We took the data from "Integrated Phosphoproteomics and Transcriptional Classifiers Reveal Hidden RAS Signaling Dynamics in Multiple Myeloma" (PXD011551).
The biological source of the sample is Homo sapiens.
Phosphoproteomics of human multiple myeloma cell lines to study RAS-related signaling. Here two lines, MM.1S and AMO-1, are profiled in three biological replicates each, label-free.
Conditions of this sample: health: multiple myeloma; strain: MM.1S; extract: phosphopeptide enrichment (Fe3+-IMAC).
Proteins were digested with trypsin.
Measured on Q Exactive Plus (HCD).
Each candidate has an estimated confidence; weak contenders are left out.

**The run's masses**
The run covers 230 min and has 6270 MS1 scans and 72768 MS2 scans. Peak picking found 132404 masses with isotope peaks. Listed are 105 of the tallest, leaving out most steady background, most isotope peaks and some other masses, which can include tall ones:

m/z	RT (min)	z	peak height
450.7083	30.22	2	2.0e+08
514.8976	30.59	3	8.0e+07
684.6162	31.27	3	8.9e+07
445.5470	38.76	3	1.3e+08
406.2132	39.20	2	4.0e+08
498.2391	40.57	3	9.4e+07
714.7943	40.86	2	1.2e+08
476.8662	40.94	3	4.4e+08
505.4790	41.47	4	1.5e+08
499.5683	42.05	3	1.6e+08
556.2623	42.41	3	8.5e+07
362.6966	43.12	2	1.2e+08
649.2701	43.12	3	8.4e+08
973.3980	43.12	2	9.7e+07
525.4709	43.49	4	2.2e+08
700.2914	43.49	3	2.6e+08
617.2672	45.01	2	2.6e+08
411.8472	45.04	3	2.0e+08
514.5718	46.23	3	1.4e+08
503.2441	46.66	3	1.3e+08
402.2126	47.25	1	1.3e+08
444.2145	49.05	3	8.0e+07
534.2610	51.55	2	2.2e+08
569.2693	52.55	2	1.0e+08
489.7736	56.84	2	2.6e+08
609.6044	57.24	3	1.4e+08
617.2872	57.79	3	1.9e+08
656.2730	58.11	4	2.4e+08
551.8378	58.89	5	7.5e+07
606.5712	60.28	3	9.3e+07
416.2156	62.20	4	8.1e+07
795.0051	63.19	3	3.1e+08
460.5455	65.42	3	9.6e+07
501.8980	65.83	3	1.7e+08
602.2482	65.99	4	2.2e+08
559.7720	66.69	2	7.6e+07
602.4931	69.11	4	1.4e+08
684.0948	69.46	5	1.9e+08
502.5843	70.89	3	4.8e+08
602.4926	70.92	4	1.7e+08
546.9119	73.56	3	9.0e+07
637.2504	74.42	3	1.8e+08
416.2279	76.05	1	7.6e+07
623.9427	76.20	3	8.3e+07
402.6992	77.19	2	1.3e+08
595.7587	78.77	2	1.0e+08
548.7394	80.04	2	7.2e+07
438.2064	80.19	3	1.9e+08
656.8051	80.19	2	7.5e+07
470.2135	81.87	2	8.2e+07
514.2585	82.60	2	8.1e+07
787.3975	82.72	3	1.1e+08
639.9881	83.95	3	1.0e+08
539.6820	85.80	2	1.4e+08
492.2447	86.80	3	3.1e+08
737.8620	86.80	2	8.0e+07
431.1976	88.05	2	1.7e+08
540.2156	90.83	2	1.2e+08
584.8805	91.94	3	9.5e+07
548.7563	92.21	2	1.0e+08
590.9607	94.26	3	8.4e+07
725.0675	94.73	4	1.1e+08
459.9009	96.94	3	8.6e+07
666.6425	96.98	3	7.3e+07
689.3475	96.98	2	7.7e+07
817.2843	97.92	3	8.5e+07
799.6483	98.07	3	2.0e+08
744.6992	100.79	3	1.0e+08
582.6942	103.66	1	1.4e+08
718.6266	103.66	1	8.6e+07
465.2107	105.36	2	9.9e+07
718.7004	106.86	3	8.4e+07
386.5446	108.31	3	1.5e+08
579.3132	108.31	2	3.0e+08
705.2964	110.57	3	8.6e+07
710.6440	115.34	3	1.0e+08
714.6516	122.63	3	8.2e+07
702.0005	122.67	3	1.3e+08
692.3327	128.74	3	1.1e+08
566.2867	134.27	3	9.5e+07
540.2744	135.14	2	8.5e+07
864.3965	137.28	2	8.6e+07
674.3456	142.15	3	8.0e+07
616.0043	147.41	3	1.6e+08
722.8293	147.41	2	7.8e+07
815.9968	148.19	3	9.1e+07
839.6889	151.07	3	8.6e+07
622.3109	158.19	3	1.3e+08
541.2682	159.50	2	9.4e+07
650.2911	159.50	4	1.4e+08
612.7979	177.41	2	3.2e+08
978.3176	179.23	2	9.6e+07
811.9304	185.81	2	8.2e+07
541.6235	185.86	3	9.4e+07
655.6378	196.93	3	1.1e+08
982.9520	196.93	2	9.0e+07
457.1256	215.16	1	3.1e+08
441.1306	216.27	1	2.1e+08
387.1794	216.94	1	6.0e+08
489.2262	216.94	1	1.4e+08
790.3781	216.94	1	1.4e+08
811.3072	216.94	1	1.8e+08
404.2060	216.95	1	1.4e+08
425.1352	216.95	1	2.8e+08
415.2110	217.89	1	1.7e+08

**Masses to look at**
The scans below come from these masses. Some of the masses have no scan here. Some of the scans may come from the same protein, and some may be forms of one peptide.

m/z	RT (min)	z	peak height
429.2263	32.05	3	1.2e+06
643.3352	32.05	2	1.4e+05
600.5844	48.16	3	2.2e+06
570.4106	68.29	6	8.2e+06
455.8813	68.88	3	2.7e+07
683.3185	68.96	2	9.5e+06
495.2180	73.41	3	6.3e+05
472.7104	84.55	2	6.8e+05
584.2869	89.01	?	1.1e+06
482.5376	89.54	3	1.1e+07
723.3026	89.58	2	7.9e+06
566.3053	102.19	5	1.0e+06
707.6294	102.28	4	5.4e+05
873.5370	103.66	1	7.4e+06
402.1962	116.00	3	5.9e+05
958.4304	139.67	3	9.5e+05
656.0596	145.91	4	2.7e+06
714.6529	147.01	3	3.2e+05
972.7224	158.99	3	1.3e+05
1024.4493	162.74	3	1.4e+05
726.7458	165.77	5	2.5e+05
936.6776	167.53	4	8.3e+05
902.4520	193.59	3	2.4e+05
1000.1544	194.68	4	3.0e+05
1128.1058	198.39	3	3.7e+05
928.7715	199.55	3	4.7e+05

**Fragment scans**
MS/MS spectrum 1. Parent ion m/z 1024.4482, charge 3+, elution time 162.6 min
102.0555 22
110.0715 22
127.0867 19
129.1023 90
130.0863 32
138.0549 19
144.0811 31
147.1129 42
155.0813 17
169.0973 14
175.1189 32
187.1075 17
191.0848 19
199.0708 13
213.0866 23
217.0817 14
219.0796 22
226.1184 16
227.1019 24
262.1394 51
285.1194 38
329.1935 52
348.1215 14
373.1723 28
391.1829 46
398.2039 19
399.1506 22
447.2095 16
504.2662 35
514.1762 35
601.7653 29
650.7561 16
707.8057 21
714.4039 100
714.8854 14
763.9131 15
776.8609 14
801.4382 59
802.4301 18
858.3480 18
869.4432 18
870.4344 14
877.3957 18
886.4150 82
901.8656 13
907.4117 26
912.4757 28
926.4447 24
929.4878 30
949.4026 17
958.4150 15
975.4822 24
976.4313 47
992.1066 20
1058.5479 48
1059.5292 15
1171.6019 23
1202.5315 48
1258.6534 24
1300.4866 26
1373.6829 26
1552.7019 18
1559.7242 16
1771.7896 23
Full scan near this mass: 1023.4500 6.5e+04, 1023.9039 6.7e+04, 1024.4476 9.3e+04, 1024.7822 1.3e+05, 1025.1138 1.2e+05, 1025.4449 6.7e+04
Ions assigned: 147.1129 is y1 +K | 262.1394 is y2 +D | 391.1829 is y3 +E | 504.2662 is y4 +L | 714.4039 is y6 +PL | 801.4382 is y7 +S | 929.4878 is y8 +Q | 1058.5479 is y9 +E | 1258.6534 is y11 +SL | 1373.6829 is y12 +D | 886.4150 is y16++ | 129.1023 is b2++ +KK | 907.4117 is b8 | 650.7561 is b11++ +S(ph)PE | 130.0863 is y1-NH3 | 373.1723 is y3-H2O | 912.4757 is y8-NH3 | 976.4313 is b9-H3PO4 | 1202.5315 is b11-H3PO4 | 601.7653 is b11-H3PO4++ | 707.8057 is b13-H3PO4++ | 858.3480 is b16-H3PO4++ | 901.8656 is b17-H3PO4++ | 958.4150 is b18-H3PO4++ | 213.0866 is internal-PD | 227.1019 is internal-PE | 399.1506 is internal-EPDG | 514.1762 is internal-PDGED | 102.0555 is immonium E
Proposed peptides:
1) KKGFNGC(cam)DS(ph)PEPDGEDSLEQSPLLEDK (99%)

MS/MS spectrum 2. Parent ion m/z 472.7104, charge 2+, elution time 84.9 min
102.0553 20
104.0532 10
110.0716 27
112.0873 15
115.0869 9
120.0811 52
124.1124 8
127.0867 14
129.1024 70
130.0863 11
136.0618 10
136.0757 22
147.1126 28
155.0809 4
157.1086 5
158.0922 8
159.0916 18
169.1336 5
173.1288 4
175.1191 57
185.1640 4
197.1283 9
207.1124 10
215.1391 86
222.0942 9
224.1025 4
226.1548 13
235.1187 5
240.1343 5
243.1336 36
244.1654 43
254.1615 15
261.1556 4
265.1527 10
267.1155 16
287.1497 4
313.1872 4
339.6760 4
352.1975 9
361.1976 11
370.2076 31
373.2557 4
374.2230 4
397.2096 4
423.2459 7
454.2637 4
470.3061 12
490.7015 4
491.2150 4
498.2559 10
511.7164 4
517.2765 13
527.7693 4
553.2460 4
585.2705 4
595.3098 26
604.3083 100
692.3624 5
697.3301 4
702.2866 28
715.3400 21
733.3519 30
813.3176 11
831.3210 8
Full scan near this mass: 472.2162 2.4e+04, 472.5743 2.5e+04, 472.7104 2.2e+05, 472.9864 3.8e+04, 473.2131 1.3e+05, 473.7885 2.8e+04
Ions assigned: 147.1126 is y1 +K | 244.1654 is y2 +P | 702.2866 is y6 | 831.3210 is y7 +E | 243.1336 is b2 +IE | 129.1024 is y1-H2O | 130.0863 is y1-NH3 | 226.1548 is y2-H2O | 313.1872 is y3-H3PO4 | 370.2076 is y4-H3PO4 | 517.2765 is y5-H3PO4 | 604.3083 is y6-H3PO4 | 733.3519 is y7-H3PO4 | 813.3176 is y7-H2O | 215.1391 is a2 | 102.0553 is immonium E | 120.0811 is immonium F
Proposed peptides:
1) IESFGS(ph)PK (99%)

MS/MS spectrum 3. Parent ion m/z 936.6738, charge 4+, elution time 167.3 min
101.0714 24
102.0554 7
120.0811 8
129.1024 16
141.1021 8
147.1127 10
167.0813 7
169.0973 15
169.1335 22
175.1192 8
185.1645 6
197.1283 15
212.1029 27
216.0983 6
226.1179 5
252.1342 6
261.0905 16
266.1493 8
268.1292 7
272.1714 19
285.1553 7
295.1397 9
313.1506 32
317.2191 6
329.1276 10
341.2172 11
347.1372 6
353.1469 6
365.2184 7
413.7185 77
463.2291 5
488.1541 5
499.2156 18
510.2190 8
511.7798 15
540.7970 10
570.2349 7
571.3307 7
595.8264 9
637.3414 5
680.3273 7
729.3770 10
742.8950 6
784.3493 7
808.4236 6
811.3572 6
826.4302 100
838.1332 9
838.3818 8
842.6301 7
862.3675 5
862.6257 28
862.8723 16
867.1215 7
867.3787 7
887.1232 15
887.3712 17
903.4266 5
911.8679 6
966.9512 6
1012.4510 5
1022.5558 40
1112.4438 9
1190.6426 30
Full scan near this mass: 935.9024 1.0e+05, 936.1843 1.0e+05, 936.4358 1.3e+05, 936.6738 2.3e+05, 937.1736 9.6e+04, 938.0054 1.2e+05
Ions assigned: 147.1127 is y1 +K | 317.2191 is y3 +GI | 729.3770 is y7 | 826.4302 is y8 +P | 413.7185 is y8++ | 1022.5558 is y10 +PV | 511.7798 is y10++ | 1190.6426 is y12 +PA | 595.8264 is y12++ | 347.1372 is b3 +MSQ | 129.1024 is y1-H2O | 808.4236 is y8-H2O | 637.3414 is y13-H3PO4++ | 742.8950 is y15-H3PO4++ | 329.1276 is b3-H2O | 570.2349 is b6-H3PO4 | 266.1493 is internal-PAP | 295.1397 is internal-SQP-H2O | 313.1506 is internal-SQP | 365.2184 is internal-PAPV | 499.2156 is internal-PGDTQ | 510.2190 is internal-PPAED | 101.0714 is immonium Q | 102.0554 is immonium E
Proposed peptides:
1) MSQPGS(ph)PSPKTPTPSTPGDTQPNT(ph)PAPVPPAEDGIK as its M+2 isotope (20%)
2) MSQPGSPS(ph)PKTPTPSTPGDTQPNT(ph)PAPVPPAEDGIK as its M+2 isotope (15%)
3) MSQPGSPSPKT(ph)PTPSTPGDTQPNT(ph)PAPVPPAEDGIK as its M+2 isotope (10%)
4) MSQPGSPSPKTPT(ph)PSTPGDTQPNT(ph)PAPVPPAEDGIK as its M+2 isotope (10%)

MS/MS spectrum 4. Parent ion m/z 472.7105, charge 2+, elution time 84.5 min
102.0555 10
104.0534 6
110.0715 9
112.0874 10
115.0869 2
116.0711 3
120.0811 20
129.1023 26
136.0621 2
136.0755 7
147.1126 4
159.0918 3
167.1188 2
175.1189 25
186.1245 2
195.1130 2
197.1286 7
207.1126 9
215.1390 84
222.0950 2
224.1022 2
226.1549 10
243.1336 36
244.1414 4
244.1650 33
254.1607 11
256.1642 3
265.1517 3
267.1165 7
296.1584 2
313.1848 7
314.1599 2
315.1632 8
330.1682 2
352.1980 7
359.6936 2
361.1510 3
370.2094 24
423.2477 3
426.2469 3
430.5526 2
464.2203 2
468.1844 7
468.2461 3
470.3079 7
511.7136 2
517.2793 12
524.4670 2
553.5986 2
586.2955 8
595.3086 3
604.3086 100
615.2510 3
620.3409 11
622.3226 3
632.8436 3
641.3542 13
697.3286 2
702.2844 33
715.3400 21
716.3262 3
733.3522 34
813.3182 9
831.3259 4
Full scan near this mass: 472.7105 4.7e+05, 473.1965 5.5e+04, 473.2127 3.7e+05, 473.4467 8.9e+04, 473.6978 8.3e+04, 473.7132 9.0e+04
The same precursor as scan 2 and at about the same time. The peaks in common include scan 2's b2, y1, y2, y6 and y7.
Ions assigned: 147.1126 is y1 +K | 244.1650 is y2 +P | 468.1844 is y4 +GS(ph) | 615.2510 is y5 +F | 702.2844 is y6 +S | 831.3259 is y7 +E | 243.1336 is b2 +IE | 330.1682 is b3 +S | 129.1023 is y1-H2O | 226.1549 is y2-H2O | 313.1848 is y3-H3PO4 | 370.2094 is y4-H3PO4 | 517.2793 is y5-H3PO4 | 604.3086 is y6-H3PO4 | 733.3522 is y7-H3PO4 | 813.3182 is y7-H2O | 215.1390 is a2 | 102.0555 is immonium E | 120.0811 is immonium F
Proposed peptides:
1) IESFGS(ph)PK (99%)

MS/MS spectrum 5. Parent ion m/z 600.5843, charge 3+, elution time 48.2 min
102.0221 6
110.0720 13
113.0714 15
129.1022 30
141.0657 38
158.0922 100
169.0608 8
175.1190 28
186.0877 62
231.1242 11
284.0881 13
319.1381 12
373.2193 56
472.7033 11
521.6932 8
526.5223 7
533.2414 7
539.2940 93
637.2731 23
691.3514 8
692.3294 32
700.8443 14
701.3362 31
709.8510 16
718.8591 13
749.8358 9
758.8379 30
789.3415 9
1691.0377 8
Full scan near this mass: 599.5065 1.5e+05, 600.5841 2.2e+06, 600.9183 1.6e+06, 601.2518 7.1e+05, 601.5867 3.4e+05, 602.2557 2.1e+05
Ions assigned: 175.1190 is y1 +R | 373.2193 is y3 +PT | 637.2731 is y5 +PS(ph) | 319.1381 is y5++ | 521.6932 is y8++ +HST(ph) | 186.0877 is b2 +NA | 539.2940 is y5-H3PO4 | 472.7033 is y8-H3PO4++ | 701.3362 is y12-H3PO4++ | 758.8379 is y13-H3PO4++ | 169.0608 is b2-NH3 | 284.0881 is b3-NH3 | 158.0922 is a2 | 110.0720 is immonium H
Proposed peptides:
1) NADSEIKHST(ph)PS(ph)PTR (55%)
2) NADSEIKHS(ph)TPS(ph)PTR (35%)

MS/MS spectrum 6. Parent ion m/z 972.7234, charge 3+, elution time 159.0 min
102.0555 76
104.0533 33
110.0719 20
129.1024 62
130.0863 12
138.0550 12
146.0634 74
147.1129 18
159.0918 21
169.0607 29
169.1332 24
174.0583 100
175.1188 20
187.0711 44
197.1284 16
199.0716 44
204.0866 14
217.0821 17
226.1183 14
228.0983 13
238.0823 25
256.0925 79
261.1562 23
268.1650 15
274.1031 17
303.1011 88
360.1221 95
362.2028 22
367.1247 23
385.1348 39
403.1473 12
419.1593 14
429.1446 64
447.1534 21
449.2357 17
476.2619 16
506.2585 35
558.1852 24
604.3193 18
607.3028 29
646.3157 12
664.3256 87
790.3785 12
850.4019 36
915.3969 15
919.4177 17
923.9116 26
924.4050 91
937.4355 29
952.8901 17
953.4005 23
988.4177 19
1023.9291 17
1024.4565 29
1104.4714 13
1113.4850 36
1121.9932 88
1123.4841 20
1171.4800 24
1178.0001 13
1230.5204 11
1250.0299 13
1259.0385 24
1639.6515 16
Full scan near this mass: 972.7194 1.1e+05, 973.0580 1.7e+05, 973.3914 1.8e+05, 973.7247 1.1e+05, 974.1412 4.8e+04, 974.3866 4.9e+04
Ions assigned: 147.1129 is y1 +K | 261.1562 is y2 +N | 362.2028 is y3 +T | 449.2357 is y4 +S | 506.2585 is y5 +G | 607.3028 is y6 +T | 664.3256 is y7 +G | 850.4019 is y8 +W | 937.4355 is y9 +S | 174.0583 is b1 +(ac)-M | 303.1011 is b2 +E | 360.1221 is b3 +G | 447.1534 is b4 +S | 129.1024 is y1-H2O | 130.0863 is y1-NH3 | 646.3157 is y7-H2O | 919.4177 is y9-H2O | 1639.6515 is y16-H3PO4 | 952.8901 is y18-H3PO4++ | 988.4177 is y19-H3PO4++ | 1023.9291 is y20-H3PO4++ | 1121.9932 is y22-H3PO4++ | 429.1446 is b4-H2O | 558.1852 is b5-H2O | 146.0634 is a1 | 419.1593 is a4 | 169.0607 is internal-EG-H2O | 169.1332 is internal-PV-CO | 187.0711 is internal-EG | 197.1284 is internal-PV | 199.0716 is internal-SE-H2O | 217.0821 is internal-SE | 256.0925 is internal-EGS-H2O | 268.1650 is internal-PVA | 274.1031 is internal-EGS | 403.1473 is internal-EGSE | 476.2619 is internal-PVAAH | 604.3193 is internal-PVAAHQ | 102.0555 is immonium E | 104.0533 is immonium M | 110.0719 is immonium H | 159.0918 is immonium W
Proposed peptides:
1) (ac)-MEGSEPVAAHQGEEAS(ph)C(cam)SSWGTGSTNK (90%)
2) (ac)-MEGSEPVAAHQGEEASC(cam)S(ph)SWGTGSTNK (10%)

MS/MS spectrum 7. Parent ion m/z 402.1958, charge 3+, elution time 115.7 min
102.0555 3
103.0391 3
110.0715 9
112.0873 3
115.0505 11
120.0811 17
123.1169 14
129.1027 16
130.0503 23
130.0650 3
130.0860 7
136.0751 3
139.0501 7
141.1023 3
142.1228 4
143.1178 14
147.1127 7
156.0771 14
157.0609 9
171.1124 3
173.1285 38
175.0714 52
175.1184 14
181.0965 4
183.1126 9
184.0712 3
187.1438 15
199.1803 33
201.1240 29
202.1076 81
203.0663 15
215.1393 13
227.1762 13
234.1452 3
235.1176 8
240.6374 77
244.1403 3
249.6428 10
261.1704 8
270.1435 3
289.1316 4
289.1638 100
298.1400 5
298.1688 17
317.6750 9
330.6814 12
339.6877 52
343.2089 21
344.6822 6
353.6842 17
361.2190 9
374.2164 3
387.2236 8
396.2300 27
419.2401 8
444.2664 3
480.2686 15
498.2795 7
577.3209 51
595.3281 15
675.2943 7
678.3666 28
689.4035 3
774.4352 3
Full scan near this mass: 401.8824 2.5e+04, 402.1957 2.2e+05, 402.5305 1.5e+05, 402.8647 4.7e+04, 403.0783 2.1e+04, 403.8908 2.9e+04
Ions assigned: 175.1184 is y1 +R | 675.2943 is y5 | 203.0663 is b2 +DS | 244.1403 is y2-H3PO4 | 343.2089 is y3-H3PO4 | 480.2686 is y4-H3PO4 | 240.6374 is y4-H3PO4++ | 577.3209 is y5-H3PO4 | 289.1638 is y5-H3PO4++ | 678.3666 is y6-H3PO4 | 339.6877 is y6-H3PO4++ | 396.2300 is y7-H3PO4++ | 298.1400 is b3-H2O | 175.0714 is a2 | 173.1285 is internal-SL-CO | 183.1126 is internal-SL-H2O | 187.1438 is internal-IT-CO | 199.1803 is internal-LI-CO | 201.1240 is internal-SL | 215.1393 is internal-IT | 227.1762 is internal-LI | 235.1176 is internal-PH | 110.0715 is immonium H | 112.0873 is immonium R-NH3
Proposed peptides:
1) DSLITPHVS(ph)R (65%)
2) DSLIT(ph)PHVSR (35%)

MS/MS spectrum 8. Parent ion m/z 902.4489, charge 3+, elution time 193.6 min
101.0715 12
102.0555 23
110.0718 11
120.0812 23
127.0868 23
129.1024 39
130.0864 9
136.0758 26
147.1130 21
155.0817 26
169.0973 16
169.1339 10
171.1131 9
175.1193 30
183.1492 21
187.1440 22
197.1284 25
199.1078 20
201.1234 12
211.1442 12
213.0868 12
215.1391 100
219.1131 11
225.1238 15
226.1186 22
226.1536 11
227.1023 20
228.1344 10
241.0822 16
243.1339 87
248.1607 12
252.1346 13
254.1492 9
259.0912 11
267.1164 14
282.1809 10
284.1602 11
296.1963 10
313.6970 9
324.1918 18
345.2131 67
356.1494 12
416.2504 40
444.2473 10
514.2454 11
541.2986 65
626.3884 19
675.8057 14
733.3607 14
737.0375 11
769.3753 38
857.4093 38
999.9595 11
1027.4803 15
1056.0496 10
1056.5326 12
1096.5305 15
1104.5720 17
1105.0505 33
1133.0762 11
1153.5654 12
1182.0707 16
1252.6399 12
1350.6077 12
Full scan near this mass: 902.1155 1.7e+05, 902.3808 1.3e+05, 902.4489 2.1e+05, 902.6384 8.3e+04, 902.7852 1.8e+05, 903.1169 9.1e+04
Ions assigned: 175.1193 is y1 +R | 857.4093 is y7 | 1350.6077 is y11 | 675.8057 is y11++ | 999.9595 is y17++ | 1153.5654 is y20++ +PPL | 1182.0707 is y21++ +G | 243.1339 is b2 +EL | 1027.4803 is y9-H3PO4 | 514.2454 is y9-H3PO4++ | 1252.6399 is y11-H3PO4 | 1056.0496 is y19-H3PO4++ | 1096.5305 is y19-NH3++ | 1104.5720 is y20-H3PO4++ | 1133.0762 is y21-H3PO4++ | 225.1238 is b2-H2O | 324.1918 is b3-H2O | 102.0555 is a1 | 215.1391 is a2 | 252.1346 is internal-GPP | 254.1492 is internal-VGP | 282.1809 is internal-PLA | 101.0715 is immonium Q | 120.0812 is immonium F
Proposed peptides:
1) ELVGPPLAETVFTPKTS(ph)PENVQDR as its M+1 isotope (80%)
2) ELVGPPLAETVFTPKT(ph)SPENVQDR as its M+1 isotope (5%)

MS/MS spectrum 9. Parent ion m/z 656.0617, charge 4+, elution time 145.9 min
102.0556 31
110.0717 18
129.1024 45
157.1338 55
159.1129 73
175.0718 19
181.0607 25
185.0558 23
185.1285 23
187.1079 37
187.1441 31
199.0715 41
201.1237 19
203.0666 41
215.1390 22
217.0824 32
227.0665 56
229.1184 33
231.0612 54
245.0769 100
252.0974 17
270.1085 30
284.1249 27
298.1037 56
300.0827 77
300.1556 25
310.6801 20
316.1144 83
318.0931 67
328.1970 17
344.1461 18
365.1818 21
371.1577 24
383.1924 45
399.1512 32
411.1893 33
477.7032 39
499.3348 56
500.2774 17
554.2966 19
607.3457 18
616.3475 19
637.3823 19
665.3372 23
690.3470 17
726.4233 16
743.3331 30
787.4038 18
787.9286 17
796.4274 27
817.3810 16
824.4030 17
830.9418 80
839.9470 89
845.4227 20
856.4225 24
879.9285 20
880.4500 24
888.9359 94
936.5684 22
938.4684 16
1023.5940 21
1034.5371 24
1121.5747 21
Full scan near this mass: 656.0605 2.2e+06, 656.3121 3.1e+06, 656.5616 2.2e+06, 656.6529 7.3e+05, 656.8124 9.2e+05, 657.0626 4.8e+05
Ions assigned: 499.3348 is y4 | 824.4030 is y7 +ASS(ph) | 1034.5371 is y9 +PL | 1121.5747 is y10 +S | 665.3372 is y12++ +HA | 845.4227 is y16++ | 888.9359 is y17++ +S | 938.4684 is y18++ +V | 245.0769 is b2 +ED | 316.1144 is b3 +A | 129.1024 is y1-H2O | 328.1970 is y6-H3PO4++ | 726.4233 is y7-H3PO4 | 936.5684 is y9-H3PO4 | 1023.5940 is y10-H3PO4 | 616.3475 is y12-H3PO4++ | 796.4274 is y16-H3PO4++ | 839.9470 is y17-H3PO4++ | 879.9285 is y17-H2O++ | 227.0665 is b2-H2O | 298.1037 is b3-H2O | 411.1893 is b4-H2O | 102.0556 is a1 | 217.0824 is a2 | 157.1338 is internal-AL-CO | 159.1129 is internal-SV-CO | 175.0718 is internal-SS | 185.0558 is internal-DS-H2O | 185.1285 is internal-AL | 187.1079 is internal-SV | 201.1237 is internal-LD-CO | 203.0666 is internal-DS | 229.1184 is internal-LD | 231.0612 is internal-DD | 300.0827 is internal-DDS-H2O | 300.1556 is internal-DAL | 318.0931 is internal-DDS | 344.1461 is internal-LDD | 110.0717 is immonium H
Proposed peptides:
1) EDALDDSVSSSSVHASPLASS(ph)PVRK (65%)
2) EDALDDSVSSSSVHASPLAS(ph)SPVRK (25%)

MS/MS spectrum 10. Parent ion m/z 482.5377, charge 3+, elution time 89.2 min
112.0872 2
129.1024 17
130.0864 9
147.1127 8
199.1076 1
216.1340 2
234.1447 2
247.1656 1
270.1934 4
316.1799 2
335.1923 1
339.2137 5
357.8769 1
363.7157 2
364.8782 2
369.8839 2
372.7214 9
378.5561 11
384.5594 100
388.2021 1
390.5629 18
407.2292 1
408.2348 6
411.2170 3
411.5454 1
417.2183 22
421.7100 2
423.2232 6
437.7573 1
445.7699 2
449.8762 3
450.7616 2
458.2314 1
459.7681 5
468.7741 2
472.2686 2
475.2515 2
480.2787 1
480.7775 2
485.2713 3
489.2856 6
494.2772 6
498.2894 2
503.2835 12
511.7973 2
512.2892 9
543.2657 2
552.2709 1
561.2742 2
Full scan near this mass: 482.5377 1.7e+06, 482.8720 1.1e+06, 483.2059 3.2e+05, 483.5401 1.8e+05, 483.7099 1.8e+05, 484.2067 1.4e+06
Ions assigned: 147.1127 is y1 +K | 234.1447 is y2 +S | 335.1923 is y3 +T | 421.7100 is y7++ | 270.1934 is b2 +RL | 129.1024 is y1-H2O | 130.0864 is y1-NH3 | 216.1340 is y2-H2O | 475.2515 is y5-H3PO4 | 316.1799 is y6-H3PO4++ | 372.7214 is y7-H3PO4++ | 339.2137 is b3-H3PO4 | 388.2021 is b6-H3PO4++ | 449.8762 is precursor-H3PO4+++ | 112.0872 is immonium R-NH3
Proposed peptides:
1) RLS(ph)S(ph)LRAS(ph)TSK (90%)
2) RLS(ph)S(ph)LRAST(ph)SK (5%)

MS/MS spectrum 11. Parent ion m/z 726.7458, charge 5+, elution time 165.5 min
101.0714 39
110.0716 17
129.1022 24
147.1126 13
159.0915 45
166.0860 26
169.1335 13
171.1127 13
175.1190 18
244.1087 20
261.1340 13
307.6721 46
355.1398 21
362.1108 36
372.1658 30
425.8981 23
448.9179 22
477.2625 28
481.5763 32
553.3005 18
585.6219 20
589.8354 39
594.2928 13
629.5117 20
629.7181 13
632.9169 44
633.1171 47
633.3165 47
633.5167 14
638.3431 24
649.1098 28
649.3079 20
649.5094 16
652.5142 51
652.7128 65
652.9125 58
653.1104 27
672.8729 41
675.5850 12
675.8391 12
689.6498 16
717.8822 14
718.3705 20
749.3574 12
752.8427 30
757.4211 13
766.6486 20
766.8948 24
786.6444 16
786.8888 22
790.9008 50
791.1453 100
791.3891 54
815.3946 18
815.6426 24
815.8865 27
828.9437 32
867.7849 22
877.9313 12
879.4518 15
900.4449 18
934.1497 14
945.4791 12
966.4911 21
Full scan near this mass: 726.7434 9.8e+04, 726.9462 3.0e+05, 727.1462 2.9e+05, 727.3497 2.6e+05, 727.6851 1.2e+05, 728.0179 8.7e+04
Ions assigned: 175.1190 is y1 +R | 307.6721 is y5++ | 477.2625 is y8++ +PLE | 589.8354 is y10++ +PK | 481.5763 is y12+++ +PS(ph) | 877.9313 is y15++ +PNT | 585.6219 is y15+++ | 900.4449 is y24+++ | 966.4911 is y26+++ +PT | 652.5142 is y29^5 +PPS(ph) | 244.1087 is b2 +WG | 372.1658 is b3 +Q | 672.8729 is y12-H3PO4++ | 828.9437 is y15-H3PO4++ | 355.1398 is b3-NH3 | 362.1108 is internal-PPS(ph) | 101.0714 is immonium Q | 159.0915 is immonium W | 652.7128 is y29^5 M+1 | 652.9125 is y29^5 M+2 | 653.1104 is y29^5 M+3
Proposed peptides:
1) WGQPPS(ph)PTPVPRPPDADPNTPS(ph)PKPLEGRPER (55%)
2) WGQPPSPT(ph)PVPRPPDADPNTPS(ph)PKPLEGRPER (30%)

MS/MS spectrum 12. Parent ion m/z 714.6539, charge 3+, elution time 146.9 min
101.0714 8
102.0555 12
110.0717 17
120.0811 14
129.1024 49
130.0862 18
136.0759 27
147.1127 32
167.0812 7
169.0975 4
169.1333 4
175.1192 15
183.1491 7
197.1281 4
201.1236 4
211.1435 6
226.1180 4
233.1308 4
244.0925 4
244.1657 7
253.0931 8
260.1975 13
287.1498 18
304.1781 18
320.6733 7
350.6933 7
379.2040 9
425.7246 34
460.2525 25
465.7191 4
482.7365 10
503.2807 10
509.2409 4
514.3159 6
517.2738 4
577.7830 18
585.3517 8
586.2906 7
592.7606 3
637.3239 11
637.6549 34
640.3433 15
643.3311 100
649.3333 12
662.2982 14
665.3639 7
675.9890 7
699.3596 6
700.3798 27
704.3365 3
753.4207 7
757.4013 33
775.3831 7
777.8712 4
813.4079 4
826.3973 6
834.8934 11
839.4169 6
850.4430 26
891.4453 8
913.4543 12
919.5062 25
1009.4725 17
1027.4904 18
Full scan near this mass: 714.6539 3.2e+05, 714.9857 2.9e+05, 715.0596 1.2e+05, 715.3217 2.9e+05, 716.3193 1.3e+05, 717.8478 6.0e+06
Ions assigned: 147.1127 is y1 +K | 260.1975 is y2 +L | 503.2807 is y4 +EN | 640.3433 is y5 +H | 320.6733 is y5++ | 753.4207 is y6 +L | 509.2409 is y8++ +PS(ph) | 304.1781 is b2 +FR | 514.3159 is b4 +PL | 585.3517 is b5 +A | 700.3798 is b6 +D | 350.6933 is b6++ | 757.4013 is b7 +G | 379.2040 is b7++ | 129.1024 is y1-H2O | 130.0862 is y1-NH3 | 919.5062 is y8-H3PO4 | 460.2525 is y8-H3PO4++ | 517.2738 is y9-H3PO4++ | 287.1498 is b2-NH3 | 913.4543 is b9-H3PO4 | 1027.4904 is b10-H3PO4 | 244.0925 is internal-ADG | 102.0555 is immonium E | 110.0717 is immonium H | 120.0811 is immonium F
Proposed peptides:
1) FRPLADGSS(ph)NPS(ph)LHENLK (60%)
2) FRPLADGS(ph)SNPS(ph)LHENLK (35%)

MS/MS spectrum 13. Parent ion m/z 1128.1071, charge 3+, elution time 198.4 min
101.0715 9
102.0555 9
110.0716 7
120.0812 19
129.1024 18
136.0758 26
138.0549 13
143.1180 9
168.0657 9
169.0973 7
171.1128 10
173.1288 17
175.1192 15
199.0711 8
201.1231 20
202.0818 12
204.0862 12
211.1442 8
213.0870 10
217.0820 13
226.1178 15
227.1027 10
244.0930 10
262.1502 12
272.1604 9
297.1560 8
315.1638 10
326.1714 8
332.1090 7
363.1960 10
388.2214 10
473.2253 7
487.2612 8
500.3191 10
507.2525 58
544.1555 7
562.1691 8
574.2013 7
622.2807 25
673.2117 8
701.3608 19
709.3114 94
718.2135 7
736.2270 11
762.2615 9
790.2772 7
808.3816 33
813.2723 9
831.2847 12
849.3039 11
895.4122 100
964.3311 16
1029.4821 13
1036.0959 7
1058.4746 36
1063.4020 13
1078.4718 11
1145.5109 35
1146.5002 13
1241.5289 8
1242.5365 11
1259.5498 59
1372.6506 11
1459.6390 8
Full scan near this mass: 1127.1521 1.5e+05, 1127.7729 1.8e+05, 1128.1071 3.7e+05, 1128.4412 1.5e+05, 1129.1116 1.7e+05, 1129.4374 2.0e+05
Ions assigned: 175.1192 is y1 +R | 262.1502 is y2 +S | 363.1960 is y3 +T | 507.2525 is y5 +GS | 622.2807 is y6 +D | 709.3114 is y7 +S | 808.3816 is y8 +V | 895.4122 is y9 +S | 1058.4746 is y10 +Y | 1145.5109 is y11 +S | 1259.5498 is y12 +N | 1372.6506 is y13 +I | 736.2270 is b7 | 849.3039 is b8 +L | 964.3311 is b9 +D | 1063.4020 is b10 +V | 1241.5289 is y12-H2O | 1242.5365 is y12-NH3 | 244.0930 is b3-H2O | 718.2135 is b7-H2O | 173.1288 is internal-SI-CO | 199.0711 is internal-SE-H2O | 201.1231 is internal-SI | 202.0818 is internal-NS | 217.0820 is internal-SE | 272.1604 is internal-ASI | 297.1560 is internal-SIN-H2O | 315.1638 is internal-SIN | 332.1090 is internal-SED | 102.0555 is immonium E | 120.0812 is immonium F | 136.0758 is immonium Y
Proposed peptides:
1) SSSEDDDLDVES(ph)DFDDASINSYSVSDGSTSR as its M+1 isotope (75%)
2) SSSEDDDLDVESDFDDAS(ph)INSYSVSDGSTSR as its M+1 isotope (20%)

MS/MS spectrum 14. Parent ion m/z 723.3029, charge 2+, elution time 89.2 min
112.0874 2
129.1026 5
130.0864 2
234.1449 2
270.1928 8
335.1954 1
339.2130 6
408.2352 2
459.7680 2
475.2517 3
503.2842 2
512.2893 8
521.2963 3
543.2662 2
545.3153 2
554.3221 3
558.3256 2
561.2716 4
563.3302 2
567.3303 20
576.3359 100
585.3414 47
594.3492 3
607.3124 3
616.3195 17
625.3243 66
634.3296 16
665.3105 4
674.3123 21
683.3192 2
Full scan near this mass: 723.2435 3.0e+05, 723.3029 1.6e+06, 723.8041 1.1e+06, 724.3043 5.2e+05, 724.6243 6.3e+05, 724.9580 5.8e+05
Same neutral mass as scan 10, in a different charge state and at about the same time. Recurring here: that scan's b2, y2 and y3.
Ions assigned: 234.1449 is y2 +SK | 335.1954 is y3 +T | 270.1928 is b2 +RL | 129.1026 is y1-H2O | 130.0864 is y1-NH3 | 475.2517 is y5-H3PO4 | 339.2130 is b3-H3PO4 | 674.3123 is precursor-H3PO4++ | 112.0874 is immonium R-NH3
Proposed peptides:
1) RLS(ph)S(ph)LRAS(ph)TSK (80%)
2) RLS(ph)S(ph)LRAST(ph)SK (5%)

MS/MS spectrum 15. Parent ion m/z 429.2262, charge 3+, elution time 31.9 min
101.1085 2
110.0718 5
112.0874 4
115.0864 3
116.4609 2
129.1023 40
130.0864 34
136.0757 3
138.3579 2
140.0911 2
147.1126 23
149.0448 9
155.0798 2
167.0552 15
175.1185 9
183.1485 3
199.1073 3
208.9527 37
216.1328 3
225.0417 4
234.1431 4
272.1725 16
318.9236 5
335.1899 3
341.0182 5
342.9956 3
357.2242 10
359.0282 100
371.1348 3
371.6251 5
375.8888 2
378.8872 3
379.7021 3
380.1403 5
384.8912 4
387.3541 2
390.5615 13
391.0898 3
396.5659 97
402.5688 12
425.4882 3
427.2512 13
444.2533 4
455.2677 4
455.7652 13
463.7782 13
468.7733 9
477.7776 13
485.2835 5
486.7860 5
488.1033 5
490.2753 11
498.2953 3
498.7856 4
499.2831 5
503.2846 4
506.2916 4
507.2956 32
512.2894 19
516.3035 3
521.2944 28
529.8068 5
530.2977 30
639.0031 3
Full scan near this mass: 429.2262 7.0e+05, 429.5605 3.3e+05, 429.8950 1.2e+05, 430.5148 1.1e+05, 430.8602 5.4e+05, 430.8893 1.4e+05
Against scan 10, this peptide measures about 159.93 Da lighter. The peaks in common include scan 10's y1, y2 and y3.
Ions assigned: 147.1126 is y1 +K | 234.1431 is y2 +S | 335.1899 is y3 +T | 357.2242 is b3 +RLS | 444.2533 is b4 +S | 129.1023 is y1-H2O | 130.0864 is y1-NH3 | 216.1328 is y2-H2O | 427.2512 is b8-H3PO4++ | 477.7776 is b9-H3PO4++ | 521.2944 is b10-H3PO4++ | 396.5659 is precursor-H3PO4+++ | 112.0874 is immonium R-NH3
Proposed peptides:
1) RLSSLRAS(ph)TSK (95%)

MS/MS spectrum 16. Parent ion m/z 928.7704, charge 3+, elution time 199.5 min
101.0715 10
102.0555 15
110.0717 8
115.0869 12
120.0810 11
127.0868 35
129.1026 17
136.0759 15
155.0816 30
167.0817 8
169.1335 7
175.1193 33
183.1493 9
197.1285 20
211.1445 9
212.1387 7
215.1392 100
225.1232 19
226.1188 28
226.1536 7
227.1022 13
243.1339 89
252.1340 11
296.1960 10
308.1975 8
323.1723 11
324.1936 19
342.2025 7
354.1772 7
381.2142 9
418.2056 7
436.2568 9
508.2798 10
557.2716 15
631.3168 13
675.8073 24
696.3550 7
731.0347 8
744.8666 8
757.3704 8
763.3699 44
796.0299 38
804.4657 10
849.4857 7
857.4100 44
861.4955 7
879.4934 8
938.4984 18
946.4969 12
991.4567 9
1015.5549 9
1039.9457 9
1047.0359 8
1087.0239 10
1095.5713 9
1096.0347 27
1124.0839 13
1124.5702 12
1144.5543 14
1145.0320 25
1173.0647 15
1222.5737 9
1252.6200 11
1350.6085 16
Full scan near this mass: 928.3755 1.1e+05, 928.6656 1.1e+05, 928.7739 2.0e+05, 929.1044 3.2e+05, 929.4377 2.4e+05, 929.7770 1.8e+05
Ions assigned: 175.1193 is y1 +R | 418.2056 is y3 +QD | 631.3168 is y5 +NV | 857.4100 is y7 +PE | 1350.6085 is y11 | 675.8073 is y11++ | 1039.9457 is y17++ | 243.1339 is b2 +EL | 342.2025 is b3 +V | 1252.6200 is y11-H3PO4 | 1096.0347 is y19-H3PO4++ | 1144.5543 is y20-H3PO4++ | 1173.0647 is y21-H3PO4++ | 225.1232 is b2-H2O | 324.1936 is b3-H2O | 381.2142 is b4-H2O | 102.0555 is a1 | 215.1392 is a2 | 127.0868 is internal-GP-CO | 155.0816 is internal-GP | 183.1493 is internal-PL-CO | 211.1445 is internal-PL | 226.1536 is internal-PK | 227.1022 is internal-PE | 252.1340 is internal-GPP | 308.1975 is internal-PPL | 508.2798 is internal-PPLAE | 101.0715 is immonium Q | 120.0810 is immonium F
Proposed peptides:
1) ELVGPPLAETVFT(ph)PKTS(ph)PENVQDR (60%)
2) ELVGPPLAET(ph)VFTPKTS(ph)PENVQDR (15%)
3) ELVGPPLAETVFT(ph)PKT(ph)SPENVQDR (10%)

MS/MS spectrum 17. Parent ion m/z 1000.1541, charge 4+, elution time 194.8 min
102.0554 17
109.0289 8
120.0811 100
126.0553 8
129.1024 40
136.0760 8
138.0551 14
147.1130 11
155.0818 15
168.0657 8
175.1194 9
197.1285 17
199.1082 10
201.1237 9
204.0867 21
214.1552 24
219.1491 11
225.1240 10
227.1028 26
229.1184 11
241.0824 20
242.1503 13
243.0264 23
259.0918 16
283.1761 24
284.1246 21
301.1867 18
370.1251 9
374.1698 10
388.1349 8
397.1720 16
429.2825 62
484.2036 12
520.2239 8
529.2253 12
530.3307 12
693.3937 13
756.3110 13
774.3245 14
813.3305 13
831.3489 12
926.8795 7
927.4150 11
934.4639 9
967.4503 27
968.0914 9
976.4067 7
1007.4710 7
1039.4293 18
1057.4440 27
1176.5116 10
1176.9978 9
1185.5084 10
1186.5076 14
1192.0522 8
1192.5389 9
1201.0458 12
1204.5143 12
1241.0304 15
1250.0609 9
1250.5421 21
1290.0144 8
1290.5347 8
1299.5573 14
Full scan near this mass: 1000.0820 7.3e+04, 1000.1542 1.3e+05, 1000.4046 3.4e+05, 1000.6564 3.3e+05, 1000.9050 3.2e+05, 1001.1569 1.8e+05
Ions assigned: 147.1130 is y1 +K | 429.2825 is y4 +PGK | 530.3307 is y5 +T | 693.3937 is y6 +Y | 242.1503 is b2 +QL | 774.3245 is b8 | 831.3489 is b9 +G | 1057.4440 is b11 +PE | 1204.5143 is b12 +F | 129.1024 is y1-H2O | 934.4639 is y9-H3PO4 | 926.8795 is y16-H3PO4++ | 976.4067 is y17-H3PO4++ | 225.1240 is b2-NH3 | 397.1720 is b4-NH3 | 484.2036 is b5-NH3 | 756.3110 is b8-H2O | 813.3305 is b9-H2O | 1039.4293 is b11-H2O | 1186.5076 is b12-H2O | 214.1552 is a2 | 1176.5116 is a12 | 155.0818 is internal-GP | 199.1082 is internal-TP | 201.1237 is internal-VE-CO | 227.1028 is internal-PE | 229.1184 is internal-VE | 241.0824 is internal-EE-H2O | 259.0918 is internal-EE | 283.1761 is internal-PGK | 284.1246 is internal-EGP | 370.1251 is internal-EEE-H2O | 374.1698 is internal-PEF | 388.1349 is internal-EEE | 102.0554 is immonium E | 120.0811 is immonium F | 136.0760 is immonium Y
Proposed peptides:
1) QLGDSSGEGPEFVEEEEEVALRS(ph)DS(ph)EGS(ph)DYTPGKK (80%)

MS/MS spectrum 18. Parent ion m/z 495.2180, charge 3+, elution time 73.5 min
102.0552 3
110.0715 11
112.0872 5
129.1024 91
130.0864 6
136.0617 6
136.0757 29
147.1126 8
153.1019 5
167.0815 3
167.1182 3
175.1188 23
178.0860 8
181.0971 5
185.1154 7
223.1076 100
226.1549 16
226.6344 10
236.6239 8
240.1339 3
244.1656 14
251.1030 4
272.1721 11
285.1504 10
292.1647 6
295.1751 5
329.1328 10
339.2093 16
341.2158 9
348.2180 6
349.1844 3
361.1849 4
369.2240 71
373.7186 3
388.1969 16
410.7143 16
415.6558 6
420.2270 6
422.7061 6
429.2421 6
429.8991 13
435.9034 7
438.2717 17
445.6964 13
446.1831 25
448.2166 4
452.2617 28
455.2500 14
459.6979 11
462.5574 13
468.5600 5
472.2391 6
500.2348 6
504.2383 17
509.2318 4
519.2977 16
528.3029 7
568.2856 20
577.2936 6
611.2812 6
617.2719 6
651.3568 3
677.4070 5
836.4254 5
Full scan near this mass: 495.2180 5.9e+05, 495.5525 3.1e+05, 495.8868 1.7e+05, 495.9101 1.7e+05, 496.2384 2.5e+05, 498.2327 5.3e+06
Ions assigned: 175.1188 is y1 +R | 272.1721 is y2 +P | 369.2240 is y3 +P | 185.1154 is y3++ | 388.1969 is y6++ +PKT(ph) | 617.2719 is y9++ +KYS(ph) | 251.1030 is b2 +SY | 452.2617 is y4-H3PO4 | 226.6344 is y4-H3PO4++ | 677.4070 is y6-H3PO4 | 339.2093 is y6-H3PO4++ | 422.7061 is y7-H3PO4++ | 504.2383 is y8-H3PO4++ | 568.2856 is y9-H3PO4++ | 361.1849 is b3-H2O | 181.0971 is b3-H2O++ | 611.2812 is b5-H3PO4 | 836.4254 is b7-H3PO4 | 509.2318 is b8-H3PO4++ | 223.1076 is a2 | 462.5574 is precursor-H3PO4+++ | 226.1549 is internal-PK | 292.1647 is internal-YK | 112.0872 is immonium R-NH3 | 136.0757 is immonium Y
Proposed peptides:
1) SYKYS(ph)PKT(ph)PPR (99%)

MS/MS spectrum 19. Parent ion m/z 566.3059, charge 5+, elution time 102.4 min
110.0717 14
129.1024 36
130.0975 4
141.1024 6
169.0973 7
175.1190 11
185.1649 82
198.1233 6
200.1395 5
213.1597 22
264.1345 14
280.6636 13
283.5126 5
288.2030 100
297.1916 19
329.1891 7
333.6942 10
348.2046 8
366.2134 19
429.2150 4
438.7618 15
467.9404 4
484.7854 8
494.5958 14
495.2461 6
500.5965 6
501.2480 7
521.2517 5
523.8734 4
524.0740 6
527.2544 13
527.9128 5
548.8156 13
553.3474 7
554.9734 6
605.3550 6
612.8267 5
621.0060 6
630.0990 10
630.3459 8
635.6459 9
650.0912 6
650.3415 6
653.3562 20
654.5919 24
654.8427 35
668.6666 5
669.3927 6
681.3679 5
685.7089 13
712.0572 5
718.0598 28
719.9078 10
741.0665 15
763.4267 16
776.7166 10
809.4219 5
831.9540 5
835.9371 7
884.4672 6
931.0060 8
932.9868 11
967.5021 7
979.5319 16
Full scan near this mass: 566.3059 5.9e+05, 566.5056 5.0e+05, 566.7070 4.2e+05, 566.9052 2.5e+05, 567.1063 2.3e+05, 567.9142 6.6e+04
Ions assigned: 175.1190 is y1 +R | 288.2030 is y2 +L | 484.7854 is y8++ | 548.8156 is y10++ +GA | 366.2134 is y10+++ | 605.3550 is y11++ +L | 669.3927 is y12++ +Q | 719.9078 is y13++ +T | 763.4267 is y14++ +S | 831.9540 is y15++ +H | 554.9734 is y15+++ | 931.0060 is y17++ +PT | 621.0060 is y17+++ | 979.5319 is y18++ +P | 653.3562 is y18+++ | 685.7089 is y19+++ +P | 718.0598 is y20+++ +P | 523.8734 is y24^5 | 213.1597 is b2 +VI | 967.5021 is b9 | 185.1649 is a2 | 141.1024 is internal-PA-CO | 169.0973 is internal-PA | 200.1395 is internal-AK | 297.1916 is internal-PAK | 681.3679 is internal-PSRKPD | 110.0717 is immonium H | 524.0740 is y24^5 M+1
Proposed peptides:
1) VIPAKS(ph)PPPPTHSTQLGAPSRKPDLR (99%)

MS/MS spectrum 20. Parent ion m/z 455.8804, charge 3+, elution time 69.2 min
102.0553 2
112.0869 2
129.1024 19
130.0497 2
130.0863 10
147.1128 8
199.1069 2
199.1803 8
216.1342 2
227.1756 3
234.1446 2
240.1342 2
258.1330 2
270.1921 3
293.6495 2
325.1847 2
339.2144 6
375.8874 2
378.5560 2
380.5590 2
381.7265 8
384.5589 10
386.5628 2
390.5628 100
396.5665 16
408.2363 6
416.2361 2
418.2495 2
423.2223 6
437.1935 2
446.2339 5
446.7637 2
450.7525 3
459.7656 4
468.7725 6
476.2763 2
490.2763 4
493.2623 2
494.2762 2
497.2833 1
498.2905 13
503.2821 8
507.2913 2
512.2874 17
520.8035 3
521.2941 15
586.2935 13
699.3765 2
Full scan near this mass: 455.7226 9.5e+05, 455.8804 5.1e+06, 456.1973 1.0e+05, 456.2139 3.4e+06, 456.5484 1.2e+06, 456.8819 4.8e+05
Relative to scan 15, the neutral mass is about 79.96 Da heavier. Recurring here: that scan's y1 and y2. Moved by the same mass: that scan's b3 to 437.1935.
Ions assigned: 147.1128 is y1 +K | 234.1446 is y2 +S | 493.2623 is y5 +AST | 325.1847 is y6++ +R | 381.7265 is y7++ +L | 270.1921 is b2 +RL | 437.1935 is b3 +S(ph) | 129.1024 is y1-H2O | 130.0863 is y1-NH3 | 216.1342 is y2-H2O | 416.2361 is y8-H3PO4++ | 339.2144 is b3-H3PO4 | 423.2223 is precursor-H3PO4+++ | 112.0869 is immonium R-NH3
Proposed peptides:
1) RLS(ph)S(ph)LRASTSK (98%)

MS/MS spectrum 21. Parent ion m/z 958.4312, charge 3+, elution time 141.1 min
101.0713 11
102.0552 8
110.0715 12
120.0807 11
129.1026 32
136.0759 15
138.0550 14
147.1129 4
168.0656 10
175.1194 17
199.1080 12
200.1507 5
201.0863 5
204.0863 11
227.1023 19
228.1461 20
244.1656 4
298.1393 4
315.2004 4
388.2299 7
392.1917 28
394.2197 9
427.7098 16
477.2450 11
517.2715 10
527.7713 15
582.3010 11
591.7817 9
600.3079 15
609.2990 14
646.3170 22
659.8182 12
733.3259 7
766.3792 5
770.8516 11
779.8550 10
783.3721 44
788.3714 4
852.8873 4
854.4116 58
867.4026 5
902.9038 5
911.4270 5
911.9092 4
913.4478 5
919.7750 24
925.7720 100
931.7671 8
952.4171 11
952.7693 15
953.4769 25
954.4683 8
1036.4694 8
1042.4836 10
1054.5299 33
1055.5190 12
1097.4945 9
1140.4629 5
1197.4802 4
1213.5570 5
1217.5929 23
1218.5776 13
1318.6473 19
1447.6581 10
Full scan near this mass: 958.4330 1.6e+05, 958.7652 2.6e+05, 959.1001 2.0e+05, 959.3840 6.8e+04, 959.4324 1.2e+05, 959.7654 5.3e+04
Ions assigned: 175.1194 is y1 +R | 388.2299 is y3 +NV | 517.2715 is y4 +E | 646.3170 is y5 +E | 783.3721 is y6 +H | 392.1917 is y6++ | 854.4116 is y7 +A | 427.7098 is y7++ | 953.4769 is y8 +V | 477.2450 is y8++ | 1054.5299 is y9 +T | 527.7713 is y9++ | 1217.5929 is y10 +Y | 609.2990 is y10++ | 1318.6473 is y11 +T | 659.8182 is y11++ | 1447.6581 is y12 +E | 788.3714 is y13++ +Q | 867.4026 is y15++ +GT | 228.1461 is b2 +RA | 600.3079 is b6 | 1140.4629 is b10 | 1197.4802 is b11 +G | 394.2197 is b4-H2O | 582.3010 is b6-H2O | 766.3792 is b8-H3PO4 | 913.4478 is b9-H3PO4 | 1042.4836 is b10-H3PO4 | 779.8550 is b15-H3PO4++ | 911.9092 is b17-H3PO4++ | 200.1507 is a2 | 925.7720 is precursor-H3PO4+++ | 952.4171 is precursor-H2O+++ | 952.7693 is precursor-NH3+++ | 101.0713 is immonium Q | 102.0552 is immonium E | 110.0715 is immonium H | 120.0807 is immonium F | 136.0759 is immonium Y
Proposed peptides:
1) RAPSTSPS(ph)FEGTQETYTVAHEENVR (55%)
2) RAPSTS(ph)PSFEGTQETYTVAHEENVR (25%)
3) RAPS(ph)TSPSFEGTQETYTVAHEENVR (15%)

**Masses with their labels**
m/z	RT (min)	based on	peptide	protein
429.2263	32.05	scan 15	RLSSLRAS(ph)TSK	RPS6
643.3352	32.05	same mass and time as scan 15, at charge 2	RLSSLRAS(ph)TSK	RPS6
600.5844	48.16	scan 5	NADSEIKHST(ph)PS(ph)PTR (site uncertain)	RANBP2
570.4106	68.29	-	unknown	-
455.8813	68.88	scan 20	RLS(ph)S(ph)LRASTSK	RPS6
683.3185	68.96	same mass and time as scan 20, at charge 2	RLS(ph)S(ph)LRASTSK	RPS6
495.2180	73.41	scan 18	SYKYS(ph)PKT(ph)PPR	RANBP2 (or a close relative)
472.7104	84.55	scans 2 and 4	IESFGS(ph)PK	RANBP2
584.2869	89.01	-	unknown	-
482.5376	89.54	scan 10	RLS(ph)S(ph)LRAS(ph)TSK (site uncertain)	RPS6
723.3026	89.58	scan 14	RLS(ph)S(ph)LRAS(ph)TSK (site uncertain)	RPS6
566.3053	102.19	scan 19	VIPAKS(ph)PPPPTHSTQLGAPSRKPDLR	MEF2D
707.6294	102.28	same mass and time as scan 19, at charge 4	VIPAKS(ph)PPPPTHSTQLGAPSRKPDLR	MEF2D
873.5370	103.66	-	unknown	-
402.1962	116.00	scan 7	DSLITPHVS(ph)R (site uncertain)	RANBP2 (or a close relative)
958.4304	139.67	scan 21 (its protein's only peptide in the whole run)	RAPSTSPS(ph)FEGTQETYTVAHEENVR (site uncertain)	MCRIP2 (rests on one peptide)
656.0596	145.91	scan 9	EDALDDSVSSSSVHASPLASS(ph)PVRK (site uncertain)	RANBP2 (or a close relative)
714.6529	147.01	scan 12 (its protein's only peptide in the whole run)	FRPLADGSS(ph)NPS(ph)LHENLK (site uncertain)	EVC (rests on one peptide)
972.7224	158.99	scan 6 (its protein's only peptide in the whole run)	(ac)-MEGSEPVAAHQGEEAS(ph)C(cam)SSWGTGSTNK (site uncertain)	UBA6 (rests on one peptide)
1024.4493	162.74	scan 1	KKGFNGC(cam)DS(ph)PEPDGEDSLEQSPLLEDK	MEF2D
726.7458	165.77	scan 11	WGQPPS(ph)PTPVPRPPDADPNTPS(ph)PKPLEGRPER (site uncertain)	CHD4
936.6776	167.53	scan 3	MSQPGS(ph)PSPKTPTPSTPGDTQPNT(ph)PAPVPPAEDGIK as its M+2 isotope (only a guess)	CHD4, if the peptide is right
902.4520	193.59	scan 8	ELVGPPLAETVFTPKTS(ph)PENVQDR as its M+1 isotope (site uncertain)	RANBP2
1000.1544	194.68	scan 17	QLGDSSGEGPEFVEEEEEVALRS(ph)DS(ph)EGS(ph)DYTPGKK (uncertain)	CHD4, if the peptide is right
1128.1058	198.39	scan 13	SSSEDDDLDVES(ph)DFDDASINSYSVSDGSTSR as its M+1 isotope (site uncertain)	CHD4
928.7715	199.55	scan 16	ELVGPPLAETVFT(ph)PKTS(ph)PENVQDR (site uncertain)	RANBP2

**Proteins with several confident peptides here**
- Scans 1 and 19: 2 peptides of Myocyte-specific enhancer factor 2D (MEF2D, Q14814). These scans cover residues 90-116 and 246-271 of its 521 residues.
- Scans 2, 4, 5, 7, 8, 9, 16 and 18: 6 peptides of E3 SUMO-protein ligase RanBP2 (RANBP2, P49792). These scans cover residues 770-784, 792-802, 1384-1407, 2231-2255, 2446-2455 and 3202-3209 of its 3224 residues. 3 of the peptides could also come from a close relative.
- Scans 11 and 13: 2 peptides of Chromodomain-helicase-DNA-binding protein 4 (CHD4, Q14839). These scans cover residues 308-338 and 510-541 of its 1912 residues. Scans 3 and 17 may belong here too.